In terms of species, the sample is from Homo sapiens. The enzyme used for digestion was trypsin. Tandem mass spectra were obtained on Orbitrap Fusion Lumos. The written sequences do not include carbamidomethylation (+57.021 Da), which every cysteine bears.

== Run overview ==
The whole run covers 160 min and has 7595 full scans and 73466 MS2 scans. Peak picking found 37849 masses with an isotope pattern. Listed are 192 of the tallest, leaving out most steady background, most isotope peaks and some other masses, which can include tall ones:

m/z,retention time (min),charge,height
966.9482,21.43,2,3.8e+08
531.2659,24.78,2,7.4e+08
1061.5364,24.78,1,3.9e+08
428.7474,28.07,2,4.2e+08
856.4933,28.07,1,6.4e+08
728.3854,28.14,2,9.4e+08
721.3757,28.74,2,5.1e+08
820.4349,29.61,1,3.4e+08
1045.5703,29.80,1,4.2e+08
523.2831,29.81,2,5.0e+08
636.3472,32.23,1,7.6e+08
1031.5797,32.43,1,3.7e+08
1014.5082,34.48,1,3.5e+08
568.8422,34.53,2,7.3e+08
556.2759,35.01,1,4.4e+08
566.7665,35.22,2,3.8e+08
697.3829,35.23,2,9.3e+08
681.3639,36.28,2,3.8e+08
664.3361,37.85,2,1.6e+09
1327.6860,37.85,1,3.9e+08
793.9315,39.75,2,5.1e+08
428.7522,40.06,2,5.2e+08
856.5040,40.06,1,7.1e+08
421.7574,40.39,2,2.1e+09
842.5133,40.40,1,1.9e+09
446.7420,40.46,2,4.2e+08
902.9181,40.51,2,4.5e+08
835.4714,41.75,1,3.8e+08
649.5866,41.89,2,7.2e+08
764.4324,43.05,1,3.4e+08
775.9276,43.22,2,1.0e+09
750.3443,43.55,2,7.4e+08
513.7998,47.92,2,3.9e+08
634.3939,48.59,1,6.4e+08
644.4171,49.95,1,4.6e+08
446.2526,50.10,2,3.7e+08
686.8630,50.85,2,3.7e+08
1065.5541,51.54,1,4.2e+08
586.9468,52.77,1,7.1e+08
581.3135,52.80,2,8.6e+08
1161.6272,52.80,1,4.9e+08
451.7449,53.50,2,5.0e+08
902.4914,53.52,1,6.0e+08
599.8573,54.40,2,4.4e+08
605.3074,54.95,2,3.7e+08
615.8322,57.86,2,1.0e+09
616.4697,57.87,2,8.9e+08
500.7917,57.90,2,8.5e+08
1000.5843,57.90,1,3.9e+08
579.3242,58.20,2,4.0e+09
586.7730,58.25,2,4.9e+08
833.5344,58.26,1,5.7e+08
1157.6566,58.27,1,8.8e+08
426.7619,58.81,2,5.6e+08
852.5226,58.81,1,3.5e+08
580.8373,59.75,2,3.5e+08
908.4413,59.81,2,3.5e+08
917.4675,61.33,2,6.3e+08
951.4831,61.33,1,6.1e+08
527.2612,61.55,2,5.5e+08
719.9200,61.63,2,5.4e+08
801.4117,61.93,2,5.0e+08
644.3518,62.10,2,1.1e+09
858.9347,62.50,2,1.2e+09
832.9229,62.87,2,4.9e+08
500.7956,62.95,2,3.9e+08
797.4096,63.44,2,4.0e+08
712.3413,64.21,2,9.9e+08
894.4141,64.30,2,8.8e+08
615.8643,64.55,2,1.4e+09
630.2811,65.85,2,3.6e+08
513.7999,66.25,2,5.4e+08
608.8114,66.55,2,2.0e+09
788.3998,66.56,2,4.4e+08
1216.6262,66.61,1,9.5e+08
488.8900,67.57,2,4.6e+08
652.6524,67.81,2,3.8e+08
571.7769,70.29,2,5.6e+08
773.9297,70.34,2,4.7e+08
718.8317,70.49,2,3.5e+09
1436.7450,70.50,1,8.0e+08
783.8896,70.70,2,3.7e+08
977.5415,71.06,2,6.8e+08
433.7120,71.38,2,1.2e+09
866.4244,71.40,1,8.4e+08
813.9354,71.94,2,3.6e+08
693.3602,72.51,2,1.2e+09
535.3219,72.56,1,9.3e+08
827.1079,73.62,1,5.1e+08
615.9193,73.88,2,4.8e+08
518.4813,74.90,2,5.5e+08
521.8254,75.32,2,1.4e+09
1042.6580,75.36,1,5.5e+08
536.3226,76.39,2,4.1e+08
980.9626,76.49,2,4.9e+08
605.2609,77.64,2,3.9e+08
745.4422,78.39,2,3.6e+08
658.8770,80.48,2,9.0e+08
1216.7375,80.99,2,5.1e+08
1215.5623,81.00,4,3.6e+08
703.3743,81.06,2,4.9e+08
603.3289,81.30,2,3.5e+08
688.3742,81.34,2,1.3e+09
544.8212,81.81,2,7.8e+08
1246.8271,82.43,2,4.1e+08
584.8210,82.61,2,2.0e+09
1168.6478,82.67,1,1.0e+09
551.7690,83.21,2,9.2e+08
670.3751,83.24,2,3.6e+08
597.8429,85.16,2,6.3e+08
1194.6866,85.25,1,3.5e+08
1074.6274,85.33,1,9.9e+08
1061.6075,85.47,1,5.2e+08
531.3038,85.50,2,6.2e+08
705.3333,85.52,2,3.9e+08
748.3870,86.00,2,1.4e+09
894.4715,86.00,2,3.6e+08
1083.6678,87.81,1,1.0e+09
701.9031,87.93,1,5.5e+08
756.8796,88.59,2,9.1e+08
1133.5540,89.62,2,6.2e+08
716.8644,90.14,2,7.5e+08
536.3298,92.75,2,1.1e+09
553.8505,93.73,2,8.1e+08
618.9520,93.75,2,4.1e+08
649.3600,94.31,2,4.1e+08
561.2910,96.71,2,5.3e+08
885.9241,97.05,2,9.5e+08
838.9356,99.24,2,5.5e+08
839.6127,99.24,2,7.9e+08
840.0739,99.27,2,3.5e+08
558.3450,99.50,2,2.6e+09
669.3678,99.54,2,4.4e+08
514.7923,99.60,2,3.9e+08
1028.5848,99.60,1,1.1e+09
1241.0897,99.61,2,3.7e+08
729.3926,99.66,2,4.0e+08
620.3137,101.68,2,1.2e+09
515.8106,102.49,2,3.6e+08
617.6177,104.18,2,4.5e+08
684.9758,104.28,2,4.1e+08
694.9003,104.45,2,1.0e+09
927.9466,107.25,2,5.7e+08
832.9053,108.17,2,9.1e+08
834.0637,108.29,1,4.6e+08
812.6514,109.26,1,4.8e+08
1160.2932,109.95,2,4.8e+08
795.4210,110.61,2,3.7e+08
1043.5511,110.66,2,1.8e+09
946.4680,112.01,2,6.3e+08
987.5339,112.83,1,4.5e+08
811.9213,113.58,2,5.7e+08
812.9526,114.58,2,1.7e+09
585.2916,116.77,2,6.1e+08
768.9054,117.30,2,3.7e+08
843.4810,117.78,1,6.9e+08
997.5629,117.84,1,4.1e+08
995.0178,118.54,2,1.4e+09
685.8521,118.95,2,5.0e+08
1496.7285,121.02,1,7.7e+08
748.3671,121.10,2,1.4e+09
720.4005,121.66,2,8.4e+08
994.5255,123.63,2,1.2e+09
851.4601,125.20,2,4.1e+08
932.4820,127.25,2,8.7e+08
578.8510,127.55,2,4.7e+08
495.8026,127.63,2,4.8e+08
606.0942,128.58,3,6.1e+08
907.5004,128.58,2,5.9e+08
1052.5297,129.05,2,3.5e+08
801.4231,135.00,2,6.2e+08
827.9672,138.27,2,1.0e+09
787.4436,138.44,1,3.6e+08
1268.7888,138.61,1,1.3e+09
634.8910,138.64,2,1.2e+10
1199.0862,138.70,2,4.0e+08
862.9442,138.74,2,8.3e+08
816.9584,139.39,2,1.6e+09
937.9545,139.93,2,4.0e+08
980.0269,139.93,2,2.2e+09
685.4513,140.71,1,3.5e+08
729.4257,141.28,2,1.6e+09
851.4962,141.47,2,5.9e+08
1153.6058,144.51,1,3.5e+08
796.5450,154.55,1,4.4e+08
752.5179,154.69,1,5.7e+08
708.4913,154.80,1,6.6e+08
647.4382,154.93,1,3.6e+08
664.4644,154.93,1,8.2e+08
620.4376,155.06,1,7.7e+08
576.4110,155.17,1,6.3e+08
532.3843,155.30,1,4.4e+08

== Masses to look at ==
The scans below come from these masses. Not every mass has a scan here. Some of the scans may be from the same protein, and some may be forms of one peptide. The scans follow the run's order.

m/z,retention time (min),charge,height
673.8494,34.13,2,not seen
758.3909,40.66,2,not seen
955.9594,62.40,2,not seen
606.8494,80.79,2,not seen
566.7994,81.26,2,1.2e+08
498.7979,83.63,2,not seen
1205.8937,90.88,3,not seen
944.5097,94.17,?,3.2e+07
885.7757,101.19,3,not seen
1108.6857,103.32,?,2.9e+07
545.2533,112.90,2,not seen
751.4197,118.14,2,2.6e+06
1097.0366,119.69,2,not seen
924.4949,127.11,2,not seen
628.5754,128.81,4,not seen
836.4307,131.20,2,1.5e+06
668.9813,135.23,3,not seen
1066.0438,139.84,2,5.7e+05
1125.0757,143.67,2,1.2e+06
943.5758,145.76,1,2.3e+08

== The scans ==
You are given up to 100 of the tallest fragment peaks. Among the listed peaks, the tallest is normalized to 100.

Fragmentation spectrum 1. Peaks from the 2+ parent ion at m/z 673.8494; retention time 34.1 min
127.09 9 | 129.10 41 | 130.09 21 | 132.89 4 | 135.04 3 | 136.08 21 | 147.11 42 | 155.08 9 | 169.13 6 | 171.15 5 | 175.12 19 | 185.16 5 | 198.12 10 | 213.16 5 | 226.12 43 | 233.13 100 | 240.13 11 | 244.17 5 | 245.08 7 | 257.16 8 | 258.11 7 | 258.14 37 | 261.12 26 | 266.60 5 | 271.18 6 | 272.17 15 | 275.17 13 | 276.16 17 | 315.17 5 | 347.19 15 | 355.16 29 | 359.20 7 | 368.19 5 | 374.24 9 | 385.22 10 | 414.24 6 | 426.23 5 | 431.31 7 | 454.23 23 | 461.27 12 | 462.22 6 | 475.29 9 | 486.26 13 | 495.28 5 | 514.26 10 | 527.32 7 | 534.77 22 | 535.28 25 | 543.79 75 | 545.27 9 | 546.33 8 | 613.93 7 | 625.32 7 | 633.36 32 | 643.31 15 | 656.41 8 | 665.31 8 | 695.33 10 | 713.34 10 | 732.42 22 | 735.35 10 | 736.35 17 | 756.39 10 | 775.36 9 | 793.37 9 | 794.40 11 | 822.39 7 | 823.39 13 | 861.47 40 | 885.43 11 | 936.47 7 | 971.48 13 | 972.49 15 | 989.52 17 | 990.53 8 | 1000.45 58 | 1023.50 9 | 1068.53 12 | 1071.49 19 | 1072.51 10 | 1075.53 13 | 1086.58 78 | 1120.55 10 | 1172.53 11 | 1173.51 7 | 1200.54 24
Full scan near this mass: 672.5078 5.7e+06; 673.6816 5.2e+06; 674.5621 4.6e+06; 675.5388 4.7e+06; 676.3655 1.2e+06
Proposed peptide: PYPQEVSATVQK
Probability: 0.99
Source protein: Ferrochelatase, mitochondrial (FECH, P22830)
Matched peaks:
y1-H2O: 129.10
y1-NH3: 130.09
Imm-Y: 136.08
y1: 147.11
internal PQ-CO: 198.12
internal PQ: 226.12
a2: 233.13
y2-H2O: 257.16
y2-NH3: 258.14
b2: 261.12
y2: 275.17
internal PQE: 355.16
y3: 374.24
internal PQEV: 454.23
y4: 475.29
y9-H2O^2: 486.26
y10-NH3^2: 535.28
y10^2: 543.79
y5: 546.33
y11^2: 625.32
y6: 633.36
y7: 732.42
y8: 861.47
y9: 989.52
y10: 1086.58

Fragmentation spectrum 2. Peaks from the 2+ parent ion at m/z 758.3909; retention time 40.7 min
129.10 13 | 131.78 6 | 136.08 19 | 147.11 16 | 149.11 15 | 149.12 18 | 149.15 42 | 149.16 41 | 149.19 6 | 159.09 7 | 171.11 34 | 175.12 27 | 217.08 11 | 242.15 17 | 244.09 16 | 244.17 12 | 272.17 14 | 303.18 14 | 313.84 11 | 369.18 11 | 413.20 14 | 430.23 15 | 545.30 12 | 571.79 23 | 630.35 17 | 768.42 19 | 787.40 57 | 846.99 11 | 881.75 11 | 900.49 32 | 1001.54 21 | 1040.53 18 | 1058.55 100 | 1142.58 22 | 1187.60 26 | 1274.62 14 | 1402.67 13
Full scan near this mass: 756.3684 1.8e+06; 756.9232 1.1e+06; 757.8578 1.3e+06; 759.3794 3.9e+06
Proposed peptide: LGASEGTINQEIQR
Probability: 0.99
Source protein: Bridge-like lipid transfer protein family member 1 (BLTP1, Q2LD37)
Matched peaks:
b2: 171.11
y1: 175.12
internal SE: 217.08
b3: 242.15
y2: 303.18
y4: 545.30
y6: 787.40
y7: 900.49
y8: 1001.54
y9: 1058.55
y10: 1187.60
y11: 1274.62

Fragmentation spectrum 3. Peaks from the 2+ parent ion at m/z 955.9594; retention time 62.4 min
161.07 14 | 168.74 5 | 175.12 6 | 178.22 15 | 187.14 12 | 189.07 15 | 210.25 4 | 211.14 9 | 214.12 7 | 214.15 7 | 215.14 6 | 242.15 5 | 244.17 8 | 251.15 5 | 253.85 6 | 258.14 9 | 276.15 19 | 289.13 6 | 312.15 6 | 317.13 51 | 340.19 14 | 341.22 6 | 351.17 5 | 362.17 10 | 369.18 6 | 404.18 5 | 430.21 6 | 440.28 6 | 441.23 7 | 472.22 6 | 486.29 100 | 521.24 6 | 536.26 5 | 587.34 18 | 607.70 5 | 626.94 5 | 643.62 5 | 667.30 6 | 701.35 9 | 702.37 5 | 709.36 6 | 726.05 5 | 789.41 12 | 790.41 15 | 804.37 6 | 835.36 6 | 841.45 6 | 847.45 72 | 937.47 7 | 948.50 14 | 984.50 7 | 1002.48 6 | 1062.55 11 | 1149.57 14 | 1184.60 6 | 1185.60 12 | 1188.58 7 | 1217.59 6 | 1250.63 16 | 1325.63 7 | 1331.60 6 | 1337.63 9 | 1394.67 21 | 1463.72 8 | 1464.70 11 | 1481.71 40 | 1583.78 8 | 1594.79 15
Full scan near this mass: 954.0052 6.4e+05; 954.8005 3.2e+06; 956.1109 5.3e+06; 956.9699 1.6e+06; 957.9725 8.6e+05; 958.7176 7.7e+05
Proposed peptide: GMQLSGSTSNTPYTPLEK
Probability: 0.99
Source protein: Bridge-like lipid transfer protein family member 1 (BLTP1, Q2LD37)
Matched peaks:
a2: 161.07
b2: 189.07
internal PL: 211.14
internal QL-CO: 214.15
internal QL: 242.15
y2-H2O: 258.14
y2: 276.15
a3: 289.13
b3: 317.13
internal PLE: 340.19
internal TPY: 362.17
internal TSNT: 404.18
b4: 430.21
internal TPLE: 441.23
y4: 486.29
y5: 587.34
internal PYTPLE: 701.35
y7: 847.45
y8: 948.50
y9: 1062.55
y10: 1149.57
y11: 1250.63
y13: 1394.67
y14-H2O: 1463.72
y14-NH3: 1464.70
y14: 1481.71
y15: 1594.79

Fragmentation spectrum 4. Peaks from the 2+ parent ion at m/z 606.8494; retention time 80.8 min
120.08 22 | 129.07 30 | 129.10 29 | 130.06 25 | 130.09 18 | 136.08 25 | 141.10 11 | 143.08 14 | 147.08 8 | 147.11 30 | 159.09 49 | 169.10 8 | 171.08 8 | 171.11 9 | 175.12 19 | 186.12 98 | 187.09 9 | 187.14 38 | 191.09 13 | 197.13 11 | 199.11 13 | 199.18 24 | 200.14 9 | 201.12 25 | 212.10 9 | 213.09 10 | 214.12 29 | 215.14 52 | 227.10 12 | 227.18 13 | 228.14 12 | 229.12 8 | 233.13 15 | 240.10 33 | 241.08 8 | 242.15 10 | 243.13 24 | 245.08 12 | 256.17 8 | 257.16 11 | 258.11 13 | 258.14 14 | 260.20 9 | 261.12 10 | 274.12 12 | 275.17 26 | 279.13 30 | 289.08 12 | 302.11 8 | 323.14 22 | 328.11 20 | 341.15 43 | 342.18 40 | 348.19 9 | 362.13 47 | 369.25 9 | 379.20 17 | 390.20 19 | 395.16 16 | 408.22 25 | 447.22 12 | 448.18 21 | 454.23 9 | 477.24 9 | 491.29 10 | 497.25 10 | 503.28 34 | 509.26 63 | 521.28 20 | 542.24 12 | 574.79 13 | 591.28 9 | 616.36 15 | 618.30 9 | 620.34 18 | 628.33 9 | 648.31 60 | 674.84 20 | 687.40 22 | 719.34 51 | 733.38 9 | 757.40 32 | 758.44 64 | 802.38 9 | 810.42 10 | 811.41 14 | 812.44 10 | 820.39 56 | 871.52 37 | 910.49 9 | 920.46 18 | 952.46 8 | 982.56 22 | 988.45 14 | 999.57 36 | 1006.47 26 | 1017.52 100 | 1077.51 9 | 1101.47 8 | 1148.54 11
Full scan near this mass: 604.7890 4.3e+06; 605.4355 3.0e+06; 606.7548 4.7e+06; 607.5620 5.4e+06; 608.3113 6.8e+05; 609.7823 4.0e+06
Proposed peptide: NVQIAAILDQK
Probability: 0.99
Source protein: RUN and FYVE domain-containing protein 2 (RUFY2, Q8WXA3)
Matched peaks:
y1-H2O: 129.10
y1-NH3: 130.09
y1: 147.11
a2: 186.12
b2: 214.12
y2-H2O: 257.16
y2-NH3: 258.14
y2: 275.17
b3: 342.18
internal IAAI: 369.25
y3: 390.20
y9-H2O^2: 491.29
y4: 503.28
y5: 616.36
y6: 687.40
y7: 758.44
y8: 871.52
y9-NH3: 982.56
y9: 999.57
Likely co-fragmented peptide: EQTLISMPYHVCTLK/3 at m/z 607.31, with b2 258.11, y2 260.20, y4 521.28, y5 620.34, y6 757.40, y7 920.46, y8 1017.52

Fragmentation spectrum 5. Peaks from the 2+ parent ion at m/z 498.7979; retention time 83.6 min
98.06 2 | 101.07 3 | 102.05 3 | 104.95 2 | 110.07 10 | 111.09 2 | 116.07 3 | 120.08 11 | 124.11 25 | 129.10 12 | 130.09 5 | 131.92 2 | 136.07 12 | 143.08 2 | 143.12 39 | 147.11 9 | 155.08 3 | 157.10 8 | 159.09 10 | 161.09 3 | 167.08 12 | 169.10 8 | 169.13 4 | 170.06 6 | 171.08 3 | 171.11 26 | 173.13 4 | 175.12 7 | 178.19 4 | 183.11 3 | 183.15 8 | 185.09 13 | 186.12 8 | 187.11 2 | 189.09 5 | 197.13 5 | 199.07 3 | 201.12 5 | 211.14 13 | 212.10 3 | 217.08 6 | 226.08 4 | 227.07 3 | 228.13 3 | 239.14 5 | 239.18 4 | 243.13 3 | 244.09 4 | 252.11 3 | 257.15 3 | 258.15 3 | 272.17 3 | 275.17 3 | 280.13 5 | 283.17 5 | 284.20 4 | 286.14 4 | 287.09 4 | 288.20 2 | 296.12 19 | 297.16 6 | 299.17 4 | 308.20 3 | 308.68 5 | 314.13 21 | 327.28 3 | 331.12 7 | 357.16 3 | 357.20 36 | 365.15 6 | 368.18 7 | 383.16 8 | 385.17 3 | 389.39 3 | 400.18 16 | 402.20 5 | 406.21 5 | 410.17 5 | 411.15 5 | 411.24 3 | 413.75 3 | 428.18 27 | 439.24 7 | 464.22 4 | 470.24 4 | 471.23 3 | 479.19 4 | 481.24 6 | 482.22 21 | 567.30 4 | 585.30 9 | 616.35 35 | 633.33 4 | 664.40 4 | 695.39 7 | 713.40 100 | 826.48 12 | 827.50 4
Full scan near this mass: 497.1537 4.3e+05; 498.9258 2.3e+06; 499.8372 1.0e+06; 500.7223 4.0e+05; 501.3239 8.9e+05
Proposed peptide: GILPPLMQK
Probability: 0.99
Source protein: Mitochondrial nicotinamide adenine dinucleotide transporter SLC25A51 (SLC25A51, Q9H1U9) (or a close relative)
Matched peaks:
Imm-Q: 101.07
y1-H2O: 129.10
y1-NH3: 130.09
a2: 143.12
y1: 147.11
b2: 171.11
y2-NH3: 258.15
y2: 275.17
b3: 284.20
internal LPP: 308.20
y5^2: 308.68
y6^2: 357.20
y3: 406.21
y7^2: 413.75
internal PPLM: 439.24
internal PLMQ: 470.24
internal PPLMQ: 567.30
y5: 616.35
y6: 713.40
y7: 826.48

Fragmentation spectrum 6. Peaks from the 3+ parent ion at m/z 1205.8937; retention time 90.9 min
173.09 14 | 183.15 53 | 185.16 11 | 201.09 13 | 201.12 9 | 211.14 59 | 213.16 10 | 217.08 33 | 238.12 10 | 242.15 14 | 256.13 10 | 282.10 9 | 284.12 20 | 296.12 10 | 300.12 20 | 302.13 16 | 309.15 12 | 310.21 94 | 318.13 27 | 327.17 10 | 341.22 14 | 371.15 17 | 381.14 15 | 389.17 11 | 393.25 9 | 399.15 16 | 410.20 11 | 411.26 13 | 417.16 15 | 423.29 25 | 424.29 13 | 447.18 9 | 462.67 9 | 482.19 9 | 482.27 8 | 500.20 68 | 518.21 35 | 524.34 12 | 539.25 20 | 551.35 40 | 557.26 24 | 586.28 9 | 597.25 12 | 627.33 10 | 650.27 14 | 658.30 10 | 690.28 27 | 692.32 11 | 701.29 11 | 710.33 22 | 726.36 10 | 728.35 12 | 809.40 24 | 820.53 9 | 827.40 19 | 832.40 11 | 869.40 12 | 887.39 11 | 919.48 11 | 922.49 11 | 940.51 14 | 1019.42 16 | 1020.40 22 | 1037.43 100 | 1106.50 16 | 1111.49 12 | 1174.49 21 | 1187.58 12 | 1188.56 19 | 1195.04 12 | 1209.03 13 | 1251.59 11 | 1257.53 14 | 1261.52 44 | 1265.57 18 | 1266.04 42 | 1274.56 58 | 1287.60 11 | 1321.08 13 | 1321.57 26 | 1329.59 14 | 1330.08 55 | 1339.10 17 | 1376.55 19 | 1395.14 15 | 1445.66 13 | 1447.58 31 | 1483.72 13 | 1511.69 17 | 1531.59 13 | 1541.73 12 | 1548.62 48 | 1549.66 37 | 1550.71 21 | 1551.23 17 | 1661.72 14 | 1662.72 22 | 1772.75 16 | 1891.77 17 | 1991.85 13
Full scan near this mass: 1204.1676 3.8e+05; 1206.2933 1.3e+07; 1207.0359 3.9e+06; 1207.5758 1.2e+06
Proposed peptide: EATDTPIVIQPASATETTQLTADSHPSYHTDGFN
Probability: 0.99
Source protein: DnaJ homolog subfamily C member 5 (DNAJC5, Q9H3Z4)
Matched peaks:
a2: 173.09
internal PI-CO: 183.15
internal IV-CO: 185.16
b2: 201.09
internal PI: 211.14
internal IV: 213.16
internal TD: 217.08
internal PAS-H2O: 238.12
internal IQ: 242.15
internal PAS: 256.13
b3-H2O: 284.12
internal TDT-H2O: 300.12
b3: 302.13
internal PIV: 310.21
internal TDT: 318.13
internal PASA: 327.17
internal VIQ: 341.22
a4: 389.17
b4-H2O: 399.15
internal TPIV: 411.26
b4: 417.16
internal PIVI: 423.29
b5-H2O: 500.20
b5: 518.21
internal PIVIQ: 551.35
internal PASATE: 557.26
b6-H2O: 597.25
y6: 690.28
internal PSYHTD: 701.29
b7-H2O: 710.33
b7: 728.35
b8-H2O: 809.40
b8: 827.40
b9-H2O: 922.49
b9: 940.51
y9-H2O: 1019.42
y9-NH3: 1020.40
y9: 1037.43
y20^2: 1111.49
y10: 1174.49
y11: 1261.52
y24-H2O^2: 1265.57
y24-NH3^2: 1266.04
y24^2: 1274.56
y25-H2O^2: 1329.59
y25-NH3^2: 1330.08
y12: 1376.55
y26^2: 1395.14
y13: 1447.58
y14-NH3: 1531.59
y14: 1548.62
y15: 1661.72
y15 13C: 1662.72
y16-NH3: 1772.75
y18: 1991.85

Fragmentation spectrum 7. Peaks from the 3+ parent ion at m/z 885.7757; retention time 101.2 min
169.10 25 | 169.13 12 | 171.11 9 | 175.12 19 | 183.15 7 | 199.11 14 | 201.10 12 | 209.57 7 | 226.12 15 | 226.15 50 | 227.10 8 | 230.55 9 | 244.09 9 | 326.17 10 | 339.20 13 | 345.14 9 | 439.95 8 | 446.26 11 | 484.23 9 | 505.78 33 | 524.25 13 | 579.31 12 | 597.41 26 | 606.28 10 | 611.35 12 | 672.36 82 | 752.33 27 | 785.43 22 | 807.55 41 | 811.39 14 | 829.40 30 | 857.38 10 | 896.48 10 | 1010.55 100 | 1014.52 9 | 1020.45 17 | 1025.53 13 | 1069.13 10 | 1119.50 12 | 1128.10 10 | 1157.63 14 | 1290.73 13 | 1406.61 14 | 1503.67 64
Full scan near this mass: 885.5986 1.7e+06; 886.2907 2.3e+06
Proposed peptide: TPTSVNQTPVETNEFPQLPEGLEK
Probability: 0.90
Source protein: Bridge-like lipid transfer protein family member 1 (BLTP1, Q2LD37)
Matched peaks:
a2: 171.11
b2: 199.11
internal PQ: 226.12
internal PE: 227.10
internal NE: 244.09
internal PQL: 339.20
internal ETN: 345.14
y4: 446.26
y9^2: 505.78
y10^2: 579.31
y6: 672.36
y7: 785.43
b8-H2O: 811.39
b8: 829.40
y8-NH3: 896.48
y9: 1010.55
b10: 1025.53
y10: 1157.63

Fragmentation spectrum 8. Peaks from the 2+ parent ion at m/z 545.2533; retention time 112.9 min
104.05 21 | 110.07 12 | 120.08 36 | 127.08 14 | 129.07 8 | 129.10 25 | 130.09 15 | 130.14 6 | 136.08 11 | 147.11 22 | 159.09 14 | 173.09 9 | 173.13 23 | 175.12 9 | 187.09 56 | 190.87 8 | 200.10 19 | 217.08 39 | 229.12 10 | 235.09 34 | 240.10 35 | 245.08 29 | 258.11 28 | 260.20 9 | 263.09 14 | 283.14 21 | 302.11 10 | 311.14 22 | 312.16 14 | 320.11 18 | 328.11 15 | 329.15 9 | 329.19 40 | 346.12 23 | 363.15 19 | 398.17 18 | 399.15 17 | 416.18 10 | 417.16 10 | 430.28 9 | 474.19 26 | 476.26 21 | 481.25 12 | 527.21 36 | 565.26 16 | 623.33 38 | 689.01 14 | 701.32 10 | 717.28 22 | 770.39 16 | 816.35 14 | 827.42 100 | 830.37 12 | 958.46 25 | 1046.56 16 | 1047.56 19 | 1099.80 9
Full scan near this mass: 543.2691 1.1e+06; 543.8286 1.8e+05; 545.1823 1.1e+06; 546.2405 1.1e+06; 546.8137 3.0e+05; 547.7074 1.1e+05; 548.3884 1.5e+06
Proposed peptide: MMGFFFPGR
Probability: 0.99
Source protein: Bridge-like lipid transfer protein family member 2 (BLTP2, Q14667)
Matched peaks:
Imm-M: 104.05
Imm-F: 120.08
y1: 175.12
a2: 235.09
b2-H2O: 245.08
b2: 263.09
y5^2: 312.16
b3: 320.11
y3: 329.19
y4: 476.26
y5: 623.33
y6: 770.39
y7: 827.42
y8: 958.46

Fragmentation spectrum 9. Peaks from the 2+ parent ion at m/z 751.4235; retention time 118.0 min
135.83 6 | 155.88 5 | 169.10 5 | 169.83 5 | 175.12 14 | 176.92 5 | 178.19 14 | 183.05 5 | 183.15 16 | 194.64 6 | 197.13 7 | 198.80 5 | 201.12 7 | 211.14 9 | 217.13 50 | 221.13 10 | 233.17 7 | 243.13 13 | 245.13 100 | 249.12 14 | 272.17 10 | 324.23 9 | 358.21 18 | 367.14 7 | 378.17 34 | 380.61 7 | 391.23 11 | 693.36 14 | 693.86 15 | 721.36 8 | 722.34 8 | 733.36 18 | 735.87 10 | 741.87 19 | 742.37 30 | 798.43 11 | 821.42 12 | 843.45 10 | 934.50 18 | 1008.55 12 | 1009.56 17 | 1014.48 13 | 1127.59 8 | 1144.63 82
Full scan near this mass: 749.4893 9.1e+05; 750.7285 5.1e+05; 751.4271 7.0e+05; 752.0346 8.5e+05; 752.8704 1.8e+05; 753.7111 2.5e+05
Proposed peptide: PFIPILVSNYNPK
Probability: 0.99
Source protein: Small ribosomal subunit protein mS29 (DAP3, P51398)
Matched peaks:
internal IP-CO: 183.15
internal IP: 211.14
a2: 217.13
b2: 245.13
internal IPI: 324.23
b3: 358.21
y6: 722.34
y7: 821.42
y8: 934.50
b10-NH3: 1127.59
b10: 1144.63

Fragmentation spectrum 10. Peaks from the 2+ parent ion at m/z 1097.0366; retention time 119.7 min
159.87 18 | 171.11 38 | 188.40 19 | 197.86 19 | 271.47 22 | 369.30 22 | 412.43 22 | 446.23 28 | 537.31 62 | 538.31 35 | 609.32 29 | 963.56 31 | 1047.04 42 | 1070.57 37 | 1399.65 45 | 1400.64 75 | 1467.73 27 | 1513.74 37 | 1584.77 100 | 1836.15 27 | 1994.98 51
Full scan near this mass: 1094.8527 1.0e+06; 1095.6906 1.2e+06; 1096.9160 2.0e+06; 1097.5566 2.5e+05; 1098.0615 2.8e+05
Proposed peptide: unidentified

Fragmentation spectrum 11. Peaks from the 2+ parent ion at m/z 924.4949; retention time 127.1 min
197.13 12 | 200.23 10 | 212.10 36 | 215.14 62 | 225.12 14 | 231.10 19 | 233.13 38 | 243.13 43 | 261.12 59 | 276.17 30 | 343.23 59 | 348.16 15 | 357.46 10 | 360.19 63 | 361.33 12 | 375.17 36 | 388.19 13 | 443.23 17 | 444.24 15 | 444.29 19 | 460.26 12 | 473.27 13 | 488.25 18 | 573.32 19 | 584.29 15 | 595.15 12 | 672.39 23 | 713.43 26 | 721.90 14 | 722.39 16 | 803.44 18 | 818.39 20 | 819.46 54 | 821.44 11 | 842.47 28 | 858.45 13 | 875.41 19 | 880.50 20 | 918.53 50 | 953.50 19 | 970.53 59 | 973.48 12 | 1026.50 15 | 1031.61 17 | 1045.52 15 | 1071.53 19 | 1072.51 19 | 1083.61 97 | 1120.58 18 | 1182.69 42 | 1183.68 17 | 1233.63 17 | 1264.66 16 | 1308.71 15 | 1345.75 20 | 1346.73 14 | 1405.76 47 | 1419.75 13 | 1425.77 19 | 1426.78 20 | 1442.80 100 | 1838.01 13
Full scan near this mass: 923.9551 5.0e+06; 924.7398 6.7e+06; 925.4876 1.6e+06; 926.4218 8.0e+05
Proposed peptide: no confident match
Some peaks fit a peptide that may have been co-isolated: FKPSYVHSFGLTPNYIVFVETPVK/3 at m/z 923.82, with b2 276.17, y3 343.23, y5 573.32, y6 672.39, b6 722.39, y7 819.46, y8 918.53, y9 1031.61

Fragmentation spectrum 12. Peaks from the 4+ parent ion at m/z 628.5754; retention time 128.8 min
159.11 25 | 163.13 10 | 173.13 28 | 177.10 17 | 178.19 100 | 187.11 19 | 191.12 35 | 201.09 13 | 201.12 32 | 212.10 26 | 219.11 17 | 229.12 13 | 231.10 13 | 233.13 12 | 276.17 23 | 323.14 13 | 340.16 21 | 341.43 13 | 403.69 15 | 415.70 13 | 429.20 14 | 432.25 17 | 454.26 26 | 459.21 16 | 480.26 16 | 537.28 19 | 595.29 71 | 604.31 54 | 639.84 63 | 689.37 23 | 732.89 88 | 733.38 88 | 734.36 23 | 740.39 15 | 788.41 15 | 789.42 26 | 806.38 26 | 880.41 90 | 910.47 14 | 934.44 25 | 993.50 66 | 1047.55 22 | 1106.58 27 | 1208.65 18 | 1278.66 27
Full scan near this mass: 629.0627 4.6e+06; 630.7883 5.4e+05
Proposed peptide: FKGFDPNQLSVATLLFEGDREK
Probability: 0.99
Source protein: Alkyldihydroxyacetonephosphate synthase, peroxisomal (AGPS, O00116)
Matched peaks:
internal SV-CO: 159.11
internal LS-CO: 173.13
internal SV: 187.11
internal LS: 201.12
internal PN: 212.10
b2: 276.17
internal PNQ: 340.16
b7^2: 403.69
y3: 432.25
b8-NH3^2: 459.21
b4: 480.26
b5: 595.29
y5: 604.31
y11^2: 639.84
y12^2: 689.37
y13^2: 732.89
y14^2: 789.42
b7: 806.38
y7: 880.41
y16^2: 910.47
b8: 934.44
y8: 993.50
y9: 1106.58
y11: 1278.66

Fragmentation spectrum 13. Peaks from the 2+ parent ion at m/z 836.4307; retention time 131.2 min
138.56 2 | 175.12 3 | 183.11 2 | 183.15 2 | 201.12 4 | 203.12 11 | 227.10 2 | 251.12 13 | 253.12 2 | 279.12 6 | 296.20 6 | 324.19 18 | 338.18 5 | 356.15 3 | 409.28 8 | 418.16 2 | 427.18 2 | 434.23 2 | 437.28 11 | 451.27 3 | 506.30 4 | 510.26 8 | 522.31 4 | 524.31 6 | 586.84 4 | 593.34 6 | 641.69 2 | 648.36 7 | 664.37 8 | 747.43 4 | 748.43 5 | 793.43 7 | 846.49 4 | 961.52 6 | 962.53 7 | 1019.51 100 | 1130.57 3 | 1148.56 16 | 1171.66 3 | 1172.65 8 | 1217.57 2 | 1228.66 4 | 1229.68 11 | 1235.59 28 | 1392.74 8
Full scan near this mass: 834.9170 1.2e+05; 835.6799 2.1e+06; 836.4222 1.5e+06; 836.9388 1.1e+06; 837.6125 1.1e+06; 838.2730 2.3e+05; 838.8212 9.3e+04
Proposed peptide: (-17.03)-QVLLSEPEEAAALYR
Probability: 0.99
Source protein: Acylamino-acid-releasing enzyme (APEH, P13798)
Matched peaks:
y1: 175.12
a2: 183.11
internal LS: 201.12
internal EP: 227.10
a3: 296.20
b3: 324.19
y2: 338.18
internal EPE: 356.15
a4: 409.28
b4: 437.28
b5-H2O: 506.30
y9^2: 510.26
y4: 522.31
b5: 524.31
y5: 593.34
y6: 664.37
y7: 793.43
y9: 1019.51
y10: 1148.56
y11-H2O: 1217.57
y11: 1235.59
Likely co-fragmented peptide: FMYGPLDVVTLTGEK/2 at m/z 835.43, with b2 279.12, y6 648.36, y7 747.43, y8 846.49, y9 961.52, y11 1171.66

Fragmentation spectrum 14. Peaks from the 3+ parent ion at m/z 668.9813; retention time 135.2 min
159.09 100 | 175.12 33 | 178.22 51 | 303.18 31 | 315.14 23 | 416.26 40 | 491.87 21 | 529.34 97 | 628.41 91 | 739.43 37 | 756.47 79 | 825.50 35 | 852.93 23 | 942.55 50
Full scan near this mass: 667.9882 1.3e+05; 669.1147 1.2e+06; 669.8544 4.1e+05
Proposed peptide: MNSEEEDEVWQVIIGAR
Probability: 0.90
Source protein: Diablo IAP-binding mitochondrial protein (DIABLO, Q9NR28)
Matched peaks:
Imm-W: 159.09
y1: 175.12
y3: 303.18
internal WQ: 315.14
y4: 416.26
y5: 529.34
y6: 628.41
y7: 756.47
y8: 942.55

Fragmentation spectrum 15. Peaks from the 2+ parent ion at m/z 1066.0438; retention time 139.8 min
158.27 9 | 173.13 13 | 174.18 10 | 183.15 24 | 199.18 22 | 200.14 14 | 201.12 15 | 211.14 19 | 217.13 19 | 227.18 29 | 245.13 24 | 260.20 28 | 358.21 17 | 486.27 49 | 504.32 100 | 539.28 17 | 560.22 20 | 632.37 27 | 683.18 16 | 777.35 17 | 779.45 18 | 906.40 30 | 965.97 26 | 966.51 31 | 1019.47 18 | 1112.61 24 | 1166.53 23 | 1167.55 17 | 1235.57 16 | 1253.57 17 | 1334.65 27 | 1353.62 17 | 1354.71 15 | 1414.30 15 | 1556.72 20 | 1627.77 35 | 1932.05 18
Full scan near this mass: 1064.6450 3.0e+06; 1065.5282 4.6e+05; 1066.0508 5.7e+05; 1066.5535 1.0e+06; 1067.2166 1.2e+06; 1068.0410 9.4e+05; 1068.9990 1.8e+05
Proposed peptide: TVIGD(-18.01)HGDELFSVFGAPFLK
Probability: 0.45
Next best: TVIGDHGD(-18.01)ELFSVFGAPFLK (0.40)
These differ only in where the modification sits.
Source protein: Liver carboxylesterase 1 (CES1, P23141)
Matched peaks under the best match:
a2: 173.13
b2: 201.12
internal PF-CO: 217.13
internal PF: 245.13
y2: 260.20
y4: 504.32
y6: 632.37
b8: 777.35
y7: 779.45
b9: 906.40
y18^2: 965.97
b10: 1019.47
y10: 1112.61
b11: 1166.53
b12-H2O: 1235.57
b12: 1253.57
b13-H2O: 1334.65
y12: 1354.71
b15: 1556.72
b16: 1627.77

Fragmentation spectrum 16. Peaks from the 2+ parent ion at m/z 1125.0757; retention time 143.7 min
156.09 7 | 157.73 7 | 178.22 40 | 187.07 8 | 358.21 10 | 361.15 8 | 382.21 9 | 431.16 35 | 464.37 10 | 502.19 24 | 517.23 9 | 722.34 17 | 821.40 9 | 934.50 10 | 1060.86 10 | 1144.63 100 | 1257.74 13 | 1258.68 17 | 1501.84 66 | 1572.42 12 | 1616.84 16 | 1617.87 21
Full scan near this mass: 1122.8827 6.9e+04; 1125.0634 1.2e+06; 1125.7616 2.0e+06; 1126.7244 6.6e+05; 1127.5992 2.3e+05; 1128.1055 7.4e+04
Compared with scan 9, this peptide measures about 747.30 Da heavier. Shared peaks include scan 9's y6, y7 and y8.
Proposed peptide: EGFDALDPFIPILVSNYNPK
Probability: 0.90
Source protein: Small ribosomal subunit protein mS29 (DAP3, P51398)
Matched peaks:
b2: 187.07
y3: 358.21
b4-H2O: 431.16
b5-H2O: 502.19
y6: 722.34
y7: 821.40
y8: 934.50
y10: 1144.63
y11: 1257.74
y13: 1501.84
y14: 1616.84

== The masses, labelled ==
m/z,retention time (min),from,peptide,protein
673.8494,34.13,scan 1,PYPQEVSATVQK,FECH
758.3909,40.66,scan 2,LGASEGTINQEIQR,BLTP1
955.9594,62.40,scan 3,GMQLSGSTSNTPYTPLEK,BLTP1
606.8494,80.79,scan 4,NVQIAAILDQK,RUFY2
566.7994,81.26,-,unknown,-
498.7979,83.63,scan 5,GILPPLMQK,SLC25A51 (or a close relative)
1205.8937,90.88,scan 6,EATDTPIVIQPASATETTQLTADSHPSYHTDGFN,DNAJC5
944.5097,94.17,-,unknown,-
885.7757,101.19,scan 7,TPTSVNQTPVETNEFPQLPEGLEK,BLTP1
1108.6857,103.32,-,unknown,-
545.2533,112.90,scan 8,MMGFFFPGR,BLTP2
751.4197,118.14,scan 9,PFIPILVSNYNPK,DAP3
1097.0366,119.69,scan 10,unknown,-
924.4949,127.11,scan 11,unknown,-
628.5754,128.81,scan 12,FKGFDPNQLSVATLLFEGDREK,AGPS
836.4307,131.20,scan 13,(-17.03)-QVLLSEPEEAAALYR,APEH
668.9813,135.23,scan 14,MNSEEEDEVWQVIIGAR,DIABLO
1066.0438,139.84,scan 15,TVIGD(-18.01)HGDELFSVFGAPFLK (site uncertain),CES1
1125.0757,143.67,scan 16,EGFDALDPFIPILVSNYNPK,DAP3
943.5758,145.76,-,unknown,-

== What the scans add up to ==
- Scans 2, 3 and 7: 3 peptides of Bridge-like lipid transfer protein family member 1 (BLTP1, Q2LD37). These scans cover residues 1572-1589, 2950-2973 and 3559-3572 of its 5005 residues.
- Scans 9 and 16: 2 peptides of Small ribosomal subunit protein mS29 (DAP3, P51398). These scans cover residues 332-351 of its 398 residues.